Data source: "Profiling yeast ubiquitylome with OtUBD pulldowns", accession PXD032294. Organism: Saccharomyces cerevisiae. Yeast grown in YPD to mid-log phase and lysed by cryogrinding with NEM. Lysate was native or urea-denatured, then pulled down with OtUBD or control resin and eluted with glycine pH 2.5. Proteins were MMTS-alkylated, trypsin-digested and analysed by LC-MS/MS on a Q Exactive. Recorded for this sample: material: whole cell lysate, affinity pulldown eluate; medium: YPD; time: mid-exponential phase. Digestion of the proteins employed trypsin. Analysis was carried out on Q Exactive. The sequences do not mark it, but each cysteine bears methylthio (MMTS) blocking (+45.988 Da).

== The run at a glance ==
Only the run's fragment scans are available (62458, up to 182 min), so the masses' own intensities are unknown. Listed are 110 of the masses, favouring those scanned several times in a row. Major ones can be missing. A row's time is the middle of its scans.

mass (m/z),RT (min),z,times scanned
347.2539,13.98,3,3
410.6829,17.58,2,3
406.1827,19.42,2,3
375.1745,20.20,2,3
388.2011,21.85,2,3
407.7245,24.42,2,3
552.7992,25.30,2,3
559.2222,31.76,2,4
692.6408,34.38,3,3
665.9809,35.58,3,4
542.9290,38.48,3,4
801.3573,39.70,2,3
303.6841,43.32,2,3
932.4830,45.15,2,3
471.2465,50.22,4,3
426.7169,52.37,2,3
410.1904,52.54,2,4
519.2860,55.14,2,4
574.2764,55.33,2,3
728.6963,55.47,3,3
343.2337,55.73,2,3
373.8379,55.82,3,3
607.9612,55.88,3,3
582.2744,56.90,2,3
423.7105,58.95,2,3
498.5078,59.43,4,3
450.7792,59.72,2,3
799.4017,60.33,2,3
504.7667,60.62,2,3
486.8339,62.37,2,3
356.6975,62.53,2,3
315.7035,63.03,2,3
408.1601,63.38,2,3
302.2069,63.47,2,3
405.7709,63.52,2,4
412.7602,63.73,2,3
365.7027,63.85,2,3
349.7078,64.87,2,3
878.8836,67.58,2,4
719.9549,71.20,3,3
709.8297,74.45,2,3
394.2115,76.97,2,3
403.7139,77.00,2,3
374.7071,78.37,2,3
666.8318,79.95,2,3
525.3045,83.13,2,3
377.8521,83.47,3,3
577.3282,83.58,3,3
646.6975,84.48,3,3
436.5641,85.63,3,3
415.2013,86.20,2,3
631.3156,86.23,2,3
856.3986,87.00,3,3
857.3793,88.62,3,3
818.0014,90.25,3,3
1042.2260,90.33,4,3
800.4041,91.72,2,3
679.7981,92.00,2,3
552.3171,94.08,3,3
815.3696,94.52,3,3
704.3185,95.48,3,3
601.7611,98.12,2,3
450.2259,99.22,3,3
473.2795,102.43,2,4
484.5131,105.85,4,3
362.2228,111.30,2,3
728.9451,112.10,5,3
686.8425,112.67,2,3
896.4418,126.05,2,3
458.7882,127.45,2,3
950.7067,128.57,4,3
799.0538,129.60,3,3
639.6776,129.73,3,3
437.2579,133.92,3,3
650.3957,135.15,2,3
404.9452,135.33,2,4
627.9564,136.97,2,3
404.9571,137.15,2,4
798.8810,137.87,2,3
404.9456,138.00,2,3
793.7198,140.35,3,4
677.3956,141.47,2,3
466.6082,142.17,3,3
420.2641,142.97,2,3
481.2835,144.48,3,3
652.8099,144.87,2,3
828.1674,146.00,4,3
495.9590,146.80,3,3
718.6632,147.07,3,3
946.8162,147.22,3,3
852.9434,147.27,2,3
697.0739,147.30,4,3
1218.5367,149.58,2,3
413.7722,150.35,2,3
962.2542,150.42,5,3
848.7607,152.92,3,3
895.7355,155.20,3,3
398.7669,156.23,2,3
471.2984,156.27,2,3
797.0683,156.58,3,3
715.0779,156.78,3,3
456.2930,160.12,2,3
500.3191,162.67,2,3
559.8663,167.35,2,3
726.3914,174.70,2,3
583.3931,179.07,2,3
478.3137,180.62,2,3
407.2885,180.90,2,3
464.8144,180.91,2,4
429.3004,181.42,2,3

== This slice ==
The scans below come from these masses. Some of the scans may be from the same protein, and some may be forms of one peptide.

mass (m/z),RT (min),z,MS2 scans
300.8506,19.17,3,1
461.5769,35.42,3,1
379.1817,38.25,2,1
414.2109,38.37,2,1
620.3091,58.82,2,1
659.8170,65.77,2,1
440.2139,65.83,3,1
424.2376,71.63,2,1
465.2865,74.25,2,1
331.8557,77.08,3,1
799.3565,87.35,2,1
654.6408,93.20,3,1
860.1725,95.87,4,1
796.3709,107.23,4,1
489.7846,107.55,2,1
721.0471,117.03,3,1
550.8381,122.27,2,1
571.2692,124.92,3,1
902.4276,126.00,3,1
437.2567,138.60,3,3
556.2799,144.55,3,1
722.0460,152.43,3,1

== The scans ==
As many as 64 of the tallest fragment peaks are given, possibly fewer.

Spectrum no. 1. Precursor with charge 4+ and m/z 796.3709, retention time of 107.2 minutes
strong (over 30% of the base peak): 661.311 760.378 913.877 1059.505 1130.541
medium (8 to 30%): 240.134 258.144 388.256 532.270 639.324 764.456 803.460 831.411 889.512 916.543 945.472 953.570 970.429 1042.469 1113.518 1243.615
Peptide: EKTLTDEHEADVNNDDIIANNAVEEIDR
Estimated confidence: fairly high
Protein: Protein ERP2 (ERP2, P39704)
What each peak is:
- 240.134: b2-H2O
- 258.144: b2
- 532.270: y4
- 661.311: y5
- 760.378: y6
- 831.411: y7
- 913.877: b16^2
- 945.472: y8
- 970.429: b17^2
- 1042.469: y9-NH3
- 1059.505: y9
- 1113.518: y10-NH3
- 1130.541: y10
- 1243.615: y11

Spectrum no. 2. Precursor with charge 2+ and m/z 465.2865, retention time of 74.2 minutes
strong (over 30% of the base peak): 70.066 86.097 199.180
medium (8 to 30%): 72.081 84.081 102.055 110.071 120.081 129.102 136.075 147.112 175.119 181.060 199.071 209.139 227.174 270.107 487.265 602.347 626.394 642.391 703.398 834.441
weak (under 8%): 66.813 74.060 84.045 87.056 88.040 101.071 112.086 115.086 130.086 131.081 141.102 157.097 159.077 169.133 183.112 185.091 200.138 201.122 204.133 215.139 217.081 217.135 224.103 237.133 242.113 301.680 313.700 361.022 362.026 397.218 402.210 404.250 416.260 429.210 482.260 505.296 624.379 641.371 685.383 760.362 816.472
Peptide: ILTPTSLGK
Estimated confidence: high
Protein: Na(+)/H(+) antiporter (NHA1, Q99271)
What each peak is:
- 70.066: P immonium
- 74.060: T immonium
- 84.081: K-NH3 immonium
- 86.097: L/I immonium
- 129.102: y1-H2O
- 130.086: y1-NH3
- 147.112: y1
- 183.112: int(SL-H2O)
- 199.180: a2
- 201.122: int(SL)
- 204.133: y2
- 215.139: int(LT)
- 227.174: b2
- 301.680: y6^2
- 404.250: y4
- 505.296: y5
- 602.347: y6
- 685.383: y7-H2O
- 703.398: y7
- 816.472: y8

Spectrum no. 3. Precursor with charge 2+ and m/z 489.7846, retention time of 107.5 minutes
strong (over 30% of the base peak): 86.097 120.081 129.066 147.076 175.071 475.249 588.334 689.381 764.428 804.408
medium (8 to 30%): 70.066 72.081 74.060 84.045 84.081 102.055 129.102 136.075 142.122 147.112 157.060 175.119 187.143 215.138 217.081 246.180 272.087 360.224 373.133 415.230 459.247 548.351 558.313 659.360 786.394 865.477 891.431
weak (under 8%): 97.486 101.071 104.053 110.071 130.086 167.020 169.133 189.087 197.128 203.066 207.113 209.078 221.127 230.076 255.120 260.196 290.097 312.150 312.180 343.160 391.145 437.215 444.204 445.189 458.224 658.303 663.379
Peptide: ITTDFILR
Estimated confidence: high
Protein: SIT4-associating protein SAP155 (SAP155, P43612)
What each peak is:
- 74.060: T immonium
- 86.097: L/I immonium
- 120.081: F immonium
- 175.119: y1
- 187.143: a2
- 197.128: b2-H2O
- 215.138: b2
- 548.351: y4
- 663.379: y5
- 764.428: y6
- 865.477: y7

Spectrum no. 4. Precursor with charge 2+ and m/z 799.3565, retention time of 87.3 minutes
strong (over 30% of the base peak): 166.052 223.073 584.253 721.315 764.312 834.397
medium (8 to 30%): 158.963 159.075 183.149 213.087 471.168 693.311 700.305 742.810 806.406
Peptide: IPDEELHPLSDEGM[Oxidation]
Estimated confidence: fairly high
Protein: Diacylglycerol pyrophosphate phosphatase 1 (DPP1, Q05521)
What each peak is:
- 159.075: y2-CH4SO
- 166.052: y1
- 183.149: a2
- 213.087: int(PD)
- 223.073: y2
- 471.168: int(PDEE)
- 584.253: b5
- 721.315: int(PDEELH)
- 742.810: y13^2
- 764.312: y7
- 806.406: a7
- 834.397: b7

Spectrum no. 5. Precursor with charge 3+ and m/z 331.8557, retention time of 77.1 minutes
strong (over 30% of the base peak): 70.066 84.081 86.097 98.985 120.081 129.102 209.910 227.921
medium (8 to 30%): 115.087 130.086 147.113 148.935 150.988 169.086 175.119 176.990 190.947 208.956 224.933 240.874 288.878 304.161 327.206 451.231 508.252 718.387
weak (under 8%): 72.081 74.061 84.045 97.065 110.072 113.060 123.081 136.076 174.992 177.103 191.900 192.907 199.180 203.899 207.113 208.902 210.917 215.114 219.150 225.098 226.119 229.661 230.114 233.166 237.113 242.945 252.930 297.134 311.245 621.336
Peptide: FKPLGFER
Estimated confidence: high
Protein: SIT4-associating protein SAP155 (SAP155, P43612)
What each peak is:
- 70.066: P immonium
- 84.045: E-H2O immonium
- 84.081: K-NH3 immonium
- 86.097: L/I immonium
- 120.081: F immonium
- 175.119: y1
- 226.119: y3^2
- 304.161: y2
- 451.231: y3
- 508.252: y4
- 621.336: y5
- 718.387: y6

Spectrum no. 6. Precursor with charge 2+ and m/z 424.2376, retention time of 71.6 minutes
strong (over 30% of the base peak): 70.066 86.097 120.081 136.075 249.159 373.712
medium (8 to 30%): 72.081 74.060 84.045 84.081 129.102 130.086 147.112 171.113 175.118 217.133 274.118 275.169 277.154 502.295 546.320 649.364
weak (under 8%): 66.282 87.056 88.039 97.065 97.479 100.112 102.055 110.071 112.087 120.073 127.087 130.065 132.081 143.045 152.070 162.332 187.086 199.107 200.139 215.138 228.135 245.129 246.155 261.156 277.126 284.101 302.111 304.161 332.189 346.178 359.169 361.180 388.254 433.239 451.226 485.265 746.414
Peptide: TPFNIGAK
Estimated confidence: high
Protein: Diacylglycerol pyrophosphate phosphatase 1 (DPP1, Q05521)
What each peak is:
- 70.066: P immonium
- 74.060: a1
- 84.081: K-NH3 immonium
- 86.097: L/I immonium
- 87.056: N immonium
- 120.081: F immonium
- 129.102: y1-H2O
- 130.086: y1-NH3
- 147.112: y1
- 171.113: a2
- 199.107: b2
- 200.139: y2-H2O
- 217.133: int(PF-CO)
- 228.135: int(NI)
- 245.129: int(PF)
- 275.169: y3
- 346.178: b3
- 359.169: int(PFN)
- 373.712: y7^2
- 388.254: y4
- 485.265: y5-NH3
- 502.295: y5
- 649.364: y6
- 746.414: y7

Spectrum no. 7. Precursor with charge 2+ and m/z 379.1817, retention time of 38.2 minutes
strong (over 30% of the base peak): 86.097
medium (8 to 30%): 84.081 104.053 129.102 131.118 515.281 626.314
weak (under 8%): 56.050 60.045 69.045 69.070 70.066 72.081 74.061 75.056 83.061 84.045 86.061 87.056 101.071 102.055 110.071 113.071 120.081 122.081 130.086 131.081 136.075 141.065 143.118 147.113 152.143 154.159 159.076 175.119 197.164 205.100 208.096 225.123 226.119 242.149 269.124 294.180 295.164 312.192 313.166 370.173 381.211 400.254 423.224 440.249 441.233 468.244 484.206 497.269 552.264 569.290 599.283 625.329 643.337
Peptide: GTMSSFK
Estimated confidence: high
Protein: Aminopeptidase 2, mitochondrial (APE2, P32454)
What each peak is:
- 60.045: S immonium
- 74.061: T immonium
- 84.081: K-NH3 immonium
- 104.053: M immonium
- 120.081: F immonium
- 129.102: y1-H2O
- 130.086: y1-NH3
- 131.081: a2
- 141.065: b2-H2O
- 147.113: y1
- 159.076: b2
- 294.180: y2
- 370.173: prec-H2O^2
- 381.211: y3
- 468.244: y4
- 599.283: y5

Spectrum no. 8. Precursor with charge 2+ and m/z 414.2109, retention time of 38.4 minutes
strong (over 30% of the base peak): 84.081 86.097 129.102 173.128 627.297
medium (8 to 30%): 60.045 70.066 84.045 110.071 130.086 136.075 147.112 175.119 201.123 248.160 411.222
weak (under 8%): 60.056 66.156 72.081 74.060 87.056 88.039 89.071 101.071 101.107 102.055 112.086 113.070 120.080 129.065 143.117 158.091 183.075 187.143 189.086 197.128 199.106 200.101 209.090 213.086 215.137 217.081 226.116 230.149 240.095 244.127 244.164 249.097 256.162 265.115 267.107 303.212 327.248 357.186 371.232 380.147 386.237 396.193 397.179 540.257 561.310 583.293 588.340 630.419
Peptide: SLSEYTK
Estimated confidence: fairly high
Protein: E3 ubiquitin-protein ligase listerin (RKR1, Q04781)
What each peak is:
- 60.045: a1
- 74.060: T immonium
- 84.045: E-H2O immonium
- 84.081: K-NH3 immonium
- 86.097: L/I immonium
- 101.107: K immonium
- 102.055: E immonium
- 129.102: y1-H2O
- 130.086: y1-NH3
- 136.075: Y immonium
- 147.112: y1
- 173.128: a2
- 189.086: int(SE-CO)
- 201.123: b2
- 217.081: int(SE)
- 230.149: y2-H2O
- 248.160: y2
- 265.115: int(YT)
- 411.222: y3
- 627.297: y5

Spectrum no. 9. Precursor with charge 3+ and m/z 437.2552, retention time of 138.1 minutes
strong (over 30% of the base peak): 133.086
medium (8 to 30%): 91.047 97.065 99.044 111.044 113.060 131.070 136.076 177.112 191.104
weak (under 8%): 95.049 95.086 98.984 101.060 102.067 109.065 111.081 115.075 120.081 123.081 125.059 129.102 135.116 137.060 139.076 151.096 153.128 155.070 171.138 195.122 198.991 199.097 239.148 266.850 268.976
Peptide: unassigned

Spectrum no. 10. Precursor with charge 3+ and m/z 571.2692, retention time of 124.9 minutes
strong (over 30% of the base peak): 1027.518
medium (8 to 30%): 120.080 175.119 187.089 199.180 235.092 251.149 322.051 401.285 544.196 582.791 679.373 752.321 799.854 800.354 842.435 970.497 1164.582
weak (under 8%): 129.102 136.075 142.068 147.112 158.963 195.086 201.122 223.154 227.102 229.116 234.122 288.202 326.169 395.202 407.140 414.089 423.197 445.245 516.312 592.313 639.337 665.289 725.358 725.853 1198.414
Peptide: ICGDIHGQYYDLLR
Estimated confidence: high
Protein: Serine/threonine-protein phosphatase PP1-2 (GLC7, P32598)
What each peak is:
- 136.075: Y immonium
- 175.119: y1
- 195.086: int(HG)
- 201.122: int(DI-CO)
- 223.154: int(IH-CO)
- 229.116: int(DI)
- 235.092: a2
- 251.149: int(IH)
- 288.202: y2
- 322.051: int(CGD)
- 401.285: y3
- 423.197: int(GDIH)
- 516.312: y4
- 582.791: y9^2
- 639.337: y10^2
- 679.373: y5
- 725.358: y12^2
- 799.854: y13^2
- 800.354: y13^2 isotope
- 842.435: y6
- 970.497: y7
- 1027.518: y8
- 1164.582: y9

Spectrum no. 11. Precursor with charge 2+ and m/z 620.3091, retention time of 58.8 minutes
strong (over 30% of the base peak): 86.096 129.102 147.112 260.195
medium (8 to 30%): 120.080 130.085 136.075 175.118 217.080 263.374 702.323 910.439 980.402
Peptide: TDLDKEYDIK
Estimated confidence: high
Protein: Nucleolar complex protein 14 (NOP14, Q99207)
What each peak is:
- 86.096: L/I immonium
- 129.102: y1-H2O
- 130.085: y1-NH3
- 136.075: Y immonium
- 147.112: y1
- 217.080: b2
- 260.195: y2
- 702.323: b6
- 910.439: y7
- 980.402: b8

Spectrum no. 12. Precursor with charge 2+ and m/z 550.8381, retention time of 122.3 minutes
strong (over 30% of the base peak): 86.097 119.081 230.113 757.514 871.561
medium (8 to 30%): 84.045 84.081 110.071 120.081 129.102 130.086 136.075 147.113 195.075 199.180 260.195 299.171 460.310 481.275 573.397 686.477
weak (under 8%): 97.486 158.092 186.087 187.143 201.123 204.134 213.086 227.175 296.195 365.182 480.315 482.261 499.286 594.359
Peptide: TQNALISILK
Estimated confidence: high
Protein: Nucleolar complex protein 14 (NOP14, Q99207)
What each peak is:
- 84.045: Q-NH3 immonium
- 84.081: K-NH3 immonium
- 86.097: L/I immonium
- 129.102: y1-H2O
- 130.086: y1-NH3
- 147.113: y1
- 158.092: int(NA-CO)
- 186.087: int(NA)
- 199.180: int(LI-CO)
- 201.123: int(IS)
- 213.086: b2-NH3
- 227.175: int(LI)
- 230.113: b2
- 260.195: y2
- 299.171: int(NAL)
- 460.310: y4
- 573.397: y5
- 686.477: y6
- 757.514: y7
- 871.561: y8

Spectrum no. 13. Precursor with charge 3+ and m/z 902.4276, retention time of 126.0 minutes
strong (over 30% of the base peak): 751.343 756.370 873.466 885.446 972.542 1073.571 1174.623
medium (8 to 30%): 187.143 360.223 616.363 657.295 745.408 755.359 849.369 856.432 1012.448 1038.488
Peptide: KDENQFSYVDSSMTTVQENELLK
Estimated confidence: fairly high
Protein: A1 cistron-splicing factor AAR2 (AAR2, P32357)
What each peak is:
- 187.143: y3^2
- 616.363: y5
- 657.295: b11^2
- 745.408: y6
- 849.369: b7
- 856.432: y7-NH3
- 873.466: y7
- 972.542: y8
- 1012.448: b8
- 1073.571: y9
- 1174.623: y10

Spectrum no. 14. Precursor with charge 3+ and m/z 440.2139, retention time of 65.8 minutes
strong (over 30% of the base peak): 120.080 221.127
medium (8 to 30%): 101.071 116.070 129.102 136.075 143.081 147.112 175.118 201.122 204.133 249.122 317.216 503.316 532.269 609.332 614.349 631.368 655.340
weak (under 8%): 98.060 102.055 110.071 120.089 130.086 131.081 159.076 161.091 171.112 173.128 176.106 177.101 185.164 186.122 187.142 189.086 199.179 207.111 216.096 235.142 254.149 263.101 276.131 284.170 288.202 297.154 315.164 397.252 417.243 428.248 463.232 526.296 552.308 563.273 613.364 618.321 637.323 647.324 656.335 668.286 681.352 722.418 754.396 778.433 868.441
Peptide: STFDNVEELHK
Estimated confidence: high
Protein: Ornithine decarboxylase (SPE1, P08432)
What each peak is:
- 102.055: E immonium
- 110.071: H immonium
- 120.080: F immonium
- 129.102: y1-H2O
- 130.086: y1-NH3
- 147.112: y1
- 161.091: a2
- 189.086: b2
- 284.170: y2
- 397.252: y3
- 526.296: y4
- 637.323: y5-H2O
- 655.340: y5
- 754.396: y6
- 868.441: y7

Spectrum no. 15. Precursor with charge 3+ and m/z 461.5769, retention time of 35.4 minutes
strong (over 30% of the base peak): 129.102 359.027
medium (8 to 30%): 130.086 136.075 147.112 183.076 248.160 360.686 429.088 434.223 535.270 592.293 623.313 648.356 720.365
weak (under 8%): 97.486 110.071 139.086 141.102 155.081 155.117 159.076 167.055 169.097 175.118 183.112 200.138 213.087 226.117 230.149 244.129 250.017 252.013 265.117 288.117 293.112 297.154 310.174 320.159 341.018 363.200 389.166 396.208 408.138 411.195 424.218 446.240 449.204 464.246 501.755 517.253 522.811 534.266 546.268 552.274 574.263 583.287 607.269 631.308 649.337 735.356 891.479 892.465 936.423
Peptide: AKYEDKLTGETK
Estimated confidence: high
Protein: Aminopeptidase 2, mitochondrial (APE2, P32454)
What each peak is:
- 129.102: y1-H2O
- 130.086: y1-NH3
- 136.075: Y immonium
- 147.112: y1
- 183.112: b2-NH3
- 200.138: b2
- 230.149: y2-H2O
- 248.160: y2
- 288.117: int(TGE)
- 363.200: b3
- 389.166: int(TGET)
- 408.138: int(YED)
- 434.223: y4
- 446.240: y8^2
- 501.755: y9-H2O^2
- 535.270: y5
- 583.287: y10-H2O^2
- 592.293: y10^2
- 607.269: b5
- 648.356: y6
- 891.479: y8

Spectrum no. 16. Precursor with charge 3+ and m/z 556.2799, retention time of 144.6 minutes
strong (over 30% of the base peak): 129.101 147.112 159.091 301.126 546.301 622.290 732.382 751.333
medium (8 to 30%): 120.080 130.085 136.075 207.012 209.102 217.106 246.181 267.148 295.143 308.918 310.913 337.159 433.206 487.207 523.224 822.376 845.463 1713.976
Peptide: AHQEGVEALWNWVK
Estimated confidence: fairly high
Protein: Aminopeptidase 2, mitochondrial (APE2, P32454)
What each peak is:
- 129.101: y1-H2O
- 130.085: y1-NH3
- 147.112: y1
- 159.091: W immonium
- 209.102: b2
- 246.181: y2
- 301.126: int(WN)
- 337.159: b3
- 487.207: int(WNW)
- 523.224: b5
- 546.301: y4
- 622.290: b6
- 732.382: y5
- 751.333: b7
- 822.376: b8
- 845.463: y6

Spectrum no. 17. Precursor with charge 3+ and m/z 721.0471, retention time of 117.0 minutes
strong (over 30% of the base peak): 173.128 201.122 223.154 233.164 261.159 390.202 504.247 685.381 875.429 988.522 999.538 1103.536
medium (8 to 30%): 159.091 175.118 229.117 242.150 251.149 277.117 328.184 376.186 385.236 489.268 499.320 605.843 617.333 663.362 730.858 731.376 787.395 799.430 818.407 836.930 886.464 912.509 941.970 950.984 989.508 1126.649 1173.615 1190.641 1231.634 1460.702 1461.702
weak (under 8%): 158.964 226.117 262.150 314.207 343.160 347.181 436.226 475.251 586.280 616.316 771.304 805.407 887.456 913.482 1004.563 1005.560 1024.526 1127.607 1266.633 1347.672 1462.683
Peptide: IFEVVLNDKDIGSNINQSR
Estimated confidence: high
Protein: E3 ubiquitin-protein ligase listerin (RKR1, Q04781)
What each peak is:
- 175.118: y1
- 229.117: int(EV)
- 233.164: a2
- 261.159: b2
- 262.150: y2
- 277.117: int(FE)
- 328.184: int(EVV)
- 343.160: int(LND)
- 376.186: int(FEV)
- 390.202: b3
- 475.251: int(FEVV)
- 489.268: b4
- 504.247: y4
- 616.316: y11^2
- 617.333: y5
- 663.362: b12-H2O^2
- 730.858: y13^2
- 731.376: y6
- 787.395: y14^2
- 818.407: y7
- 836.930: y15^2
- 875.429: y8
- 886.464: b16^2
- 941.970: b17-NH3^2
- 950.984: y17^2
- 988.522: y9
- 1024.526: y18^2
- 1103.536: y10
- 1173.615: b10
- 1231.634: y11
- 1460.702: y13
- 1461.702: y13 isotope
Likely also present: SILQSLNPALQEK (2+), giving b2 201.122, b3 314.207, y6 685.381, y7 799.430, y8 912.509, y9 999.538, y10 1127.607

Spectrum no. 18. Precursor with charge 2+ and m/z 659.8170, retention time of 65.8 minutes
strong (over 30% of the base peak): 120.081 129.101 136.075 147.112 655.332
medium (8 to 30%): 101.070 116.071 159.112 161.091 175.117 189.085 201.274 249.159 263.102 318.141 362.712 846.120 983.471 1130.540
Same neutral mass as scan 14, in a different charge state and at about the same time. The peaks in common include that scan's b2, y1 and y5.
Peptide: STFDNVEELHK
Estimated confidence: fairly high
Protein: Ornithine decarboxylase (SPE1, P08432)
What each peak is:
- 120.081: F immonium
- 129.101: y1-H2O
- 147.112: y1
- 161.091: a2
- 189.085: b2
- 263.102: int(FD)
- 318.141: b3-H2O
- 655.332: y5
- 983.471: y8
- 1130.540: y9

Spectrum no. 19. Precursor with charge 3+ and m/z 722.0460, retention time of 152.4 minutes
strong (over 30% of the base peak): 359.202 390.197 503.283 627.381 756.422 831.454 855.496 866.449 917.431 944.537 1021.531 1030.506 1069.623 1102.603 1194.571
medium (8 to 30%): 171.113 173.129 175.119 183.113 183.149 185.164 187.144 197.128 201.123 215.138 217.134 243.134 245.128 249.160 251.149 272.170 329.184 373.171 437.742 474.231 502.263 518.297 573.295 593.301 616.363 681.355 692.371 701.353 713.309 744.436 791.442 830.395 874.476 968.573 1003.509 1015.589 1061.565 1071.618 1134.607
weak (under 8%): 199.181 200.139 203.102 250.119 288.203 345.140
Peptide: HILNDVVTELISEQVDSPR
Estimated confidence: high
Protein: TEL2-interacting protein 1 (TTI1, P36097)
What each peak is:
- 175.119: y1
- 251.149: b2
- 272.170: y2
- 345.140: int(SEQ)
- 359.202: y3
- 437.742: b8-H2O^2
- 474.231: y4
- 502.263: b9-H2O^2
- 573.295: y5
- 593.301: b5
- 692.371: b6
- 701.353: y6
- 791.442: b7
- 830.395: y7
- 874.476: b8-H2O
- 917.431: y8
- 1003.509: b9-H2O
- 1021.531: b9
- 1030.506: y9
- 1134.607: b10

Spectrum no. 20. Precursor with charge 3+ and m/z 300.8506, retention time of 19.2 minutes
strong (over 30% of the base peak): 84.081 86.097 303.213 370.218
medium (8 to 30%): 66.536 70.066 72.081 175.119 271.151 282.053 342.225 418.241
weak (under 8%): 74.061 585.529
Peptide: RGGVIDKR
Estimated confidence: high
Protein: Nucleolar complex protein 14 (NOP14, Q99207)
What each peak is:
- 72.081: V immonium
- 84.081: K-NH3 immonium
- 86.097: L/I immonium
- 175.119: y1
- 271.151: b3
- 303.213: y2
- 342.225: a4
- 370.218: b4
- 418.241: y3

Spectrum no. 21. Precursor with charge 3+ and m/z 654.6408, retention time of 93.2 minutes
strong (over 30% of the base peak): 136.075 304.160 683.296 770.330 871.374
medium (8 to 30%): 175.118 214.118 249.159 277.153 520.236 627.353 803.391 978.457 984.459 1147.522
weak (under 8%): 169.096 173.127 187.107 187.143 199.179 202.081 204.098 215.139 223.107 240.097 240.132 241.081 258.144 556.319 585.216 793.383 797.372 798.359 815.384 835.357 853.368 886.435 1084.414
Peptide: VNSEQSGIYITSYTDER
Estimated confidence: high
Protein: Aminopeptidase 2, mitochondrial (APE2, P32454)
What each peak is:
- 136.075: Y immonium
- 175.118: y1
- 187.143: int(IT-CO)
- 202.081: int(NS)
- 214.118: b2
- 215.139: int(IT)
- 240.132: int(SGI-H2O)
- 249.159: int(IY-CO)
- 258.144: int(SGI)
- 277.153: int(IY)
- 304.160: y2
- 520.236: y4
- 683.296: y5
- 770.330: y6
- 797.372: b8-H2O
- 798.359: b8-NH3
- 815.384: b8
- 853.368: y7-H2O
- 871.374: y7
- 978.457: b9
- 984.459: y8
- 1147.522: y9

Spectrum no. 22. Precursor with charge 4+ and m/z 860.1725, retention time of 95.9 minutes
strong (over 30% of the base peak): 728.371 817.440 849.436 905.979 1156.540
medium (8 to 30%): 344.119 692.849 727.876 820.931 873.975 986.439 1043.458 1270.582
Peptide: KGLAGGEDEEGLNNDQIGSVATSGIPARPAGGM[Oxidation]PR
Estimated confidence: fairly high
Protein: Na(+)/H(+) antiporter (NHA1, Q99271)
What each peak is:
- 344.119: int(NND)
- 727.876: y15^2
- 817.440: y18-CH4SO^2
- 820.931: y17^2
- 849.436: y18^2
- 873.975: y19-CH4SO^2
- 905.979: y19^2
- 986.439: b10
- 1043.458: b11
- 1156.540: b12
- 1270.582: b13

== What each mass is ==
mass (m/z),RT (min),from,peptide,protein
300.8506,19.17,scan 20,RGGVIDKR,NOP14
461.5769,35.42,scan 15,AKYEDKLTGETK,APE2
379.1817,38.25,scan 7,GTMSSFK,APE2
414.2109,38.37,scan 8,SLSEYTK,RKR1
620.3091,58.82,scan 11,TDLDKEYDIK,NOP14
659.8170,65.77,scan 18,STFDNVEELHK,SPE1
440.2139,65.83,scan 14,STFDNVEELHK,SPE1
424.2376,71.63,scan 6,TPFNIGAK,DPP1
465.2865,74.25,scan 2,ILTPTSLGK,NHA1
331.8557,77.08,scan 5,FKPLGFER,SAP155
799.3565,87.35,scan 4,IPDEELHPLSDEGM[Oxidation],DPP1
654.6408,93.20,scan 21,VNSEQSGIYITSYTDER,APE2
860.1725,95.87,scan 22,KGLAGGEDEEGLNNDQIGSVATSGIPARPAGGM[Oxidation]PR,NHA1
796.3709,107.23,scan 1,EKTLTDEHEADVNNDDIIANNAVEEIDR,ERP2
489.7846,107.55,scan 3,ITTDFILR,SAP155
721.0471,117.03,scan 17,IFEVVLNDKDIGSNINQSR,RKR1
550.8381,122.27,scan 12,TQNALISILK,NOP14
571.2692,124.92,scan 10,ICGDIHGQYYDLLR,GLC7
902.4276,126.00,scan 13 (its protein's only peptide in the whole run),KDENQFSYVDSSMTTVQENELLK,AAR2 (rests on one peptide)
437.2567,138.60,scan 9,"probably a PEG-type polymer or detergent, one of a series 44.026 Da apart in neutral mass",-
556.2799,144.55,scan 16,AHQEGVEALWNWVK,APE2
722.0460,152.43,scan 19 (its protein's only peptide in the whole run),HILNDVVTELISEQVDSPR,TTI1 (rests on one peptide)

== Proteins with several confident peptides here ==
- Scans 2 and 22: 2 peptides of Na(+)/H(+) antiporter (NHA1, Q99271). These scans cover residues 505-539 and 763-771 of its 985 residues.
- Scans 3 and 5: 2 peptides of SIT4-associating protein SAP155 (SAP155, P43612). These scans cover residues 547-554 and 769-776 of its 1002 residues.
- Scans 4 and 6: 2 peptides of Diacylglycerol pyrophosphate phosphatase 1 (DPP1, Q05521). These scans cover residues 9-16 and 276-289 of its 289 residues.
- Scans 7, 15, 16 and 21: 4 peptides of Aminopeptidase 2, mitochondrial (APE2, P32454). These scans cover residues 180-186, 209-220, 617-633 and 855-868 of its 952 residues.
- Scans 8 and 17: 2 peptides of E3 ubiquitin-protein ligase listerin (RKR1, Q04781). These scans cover residues 438-444 and 1174-1192 of its 1562 residues.
- Scans 11, 12 and 20: 3 peptides of Nucleolar complex protein 14 (NOP14, Q99207). These scans cover residues 109-116, 264-273 and 451-460 of its 810 residues.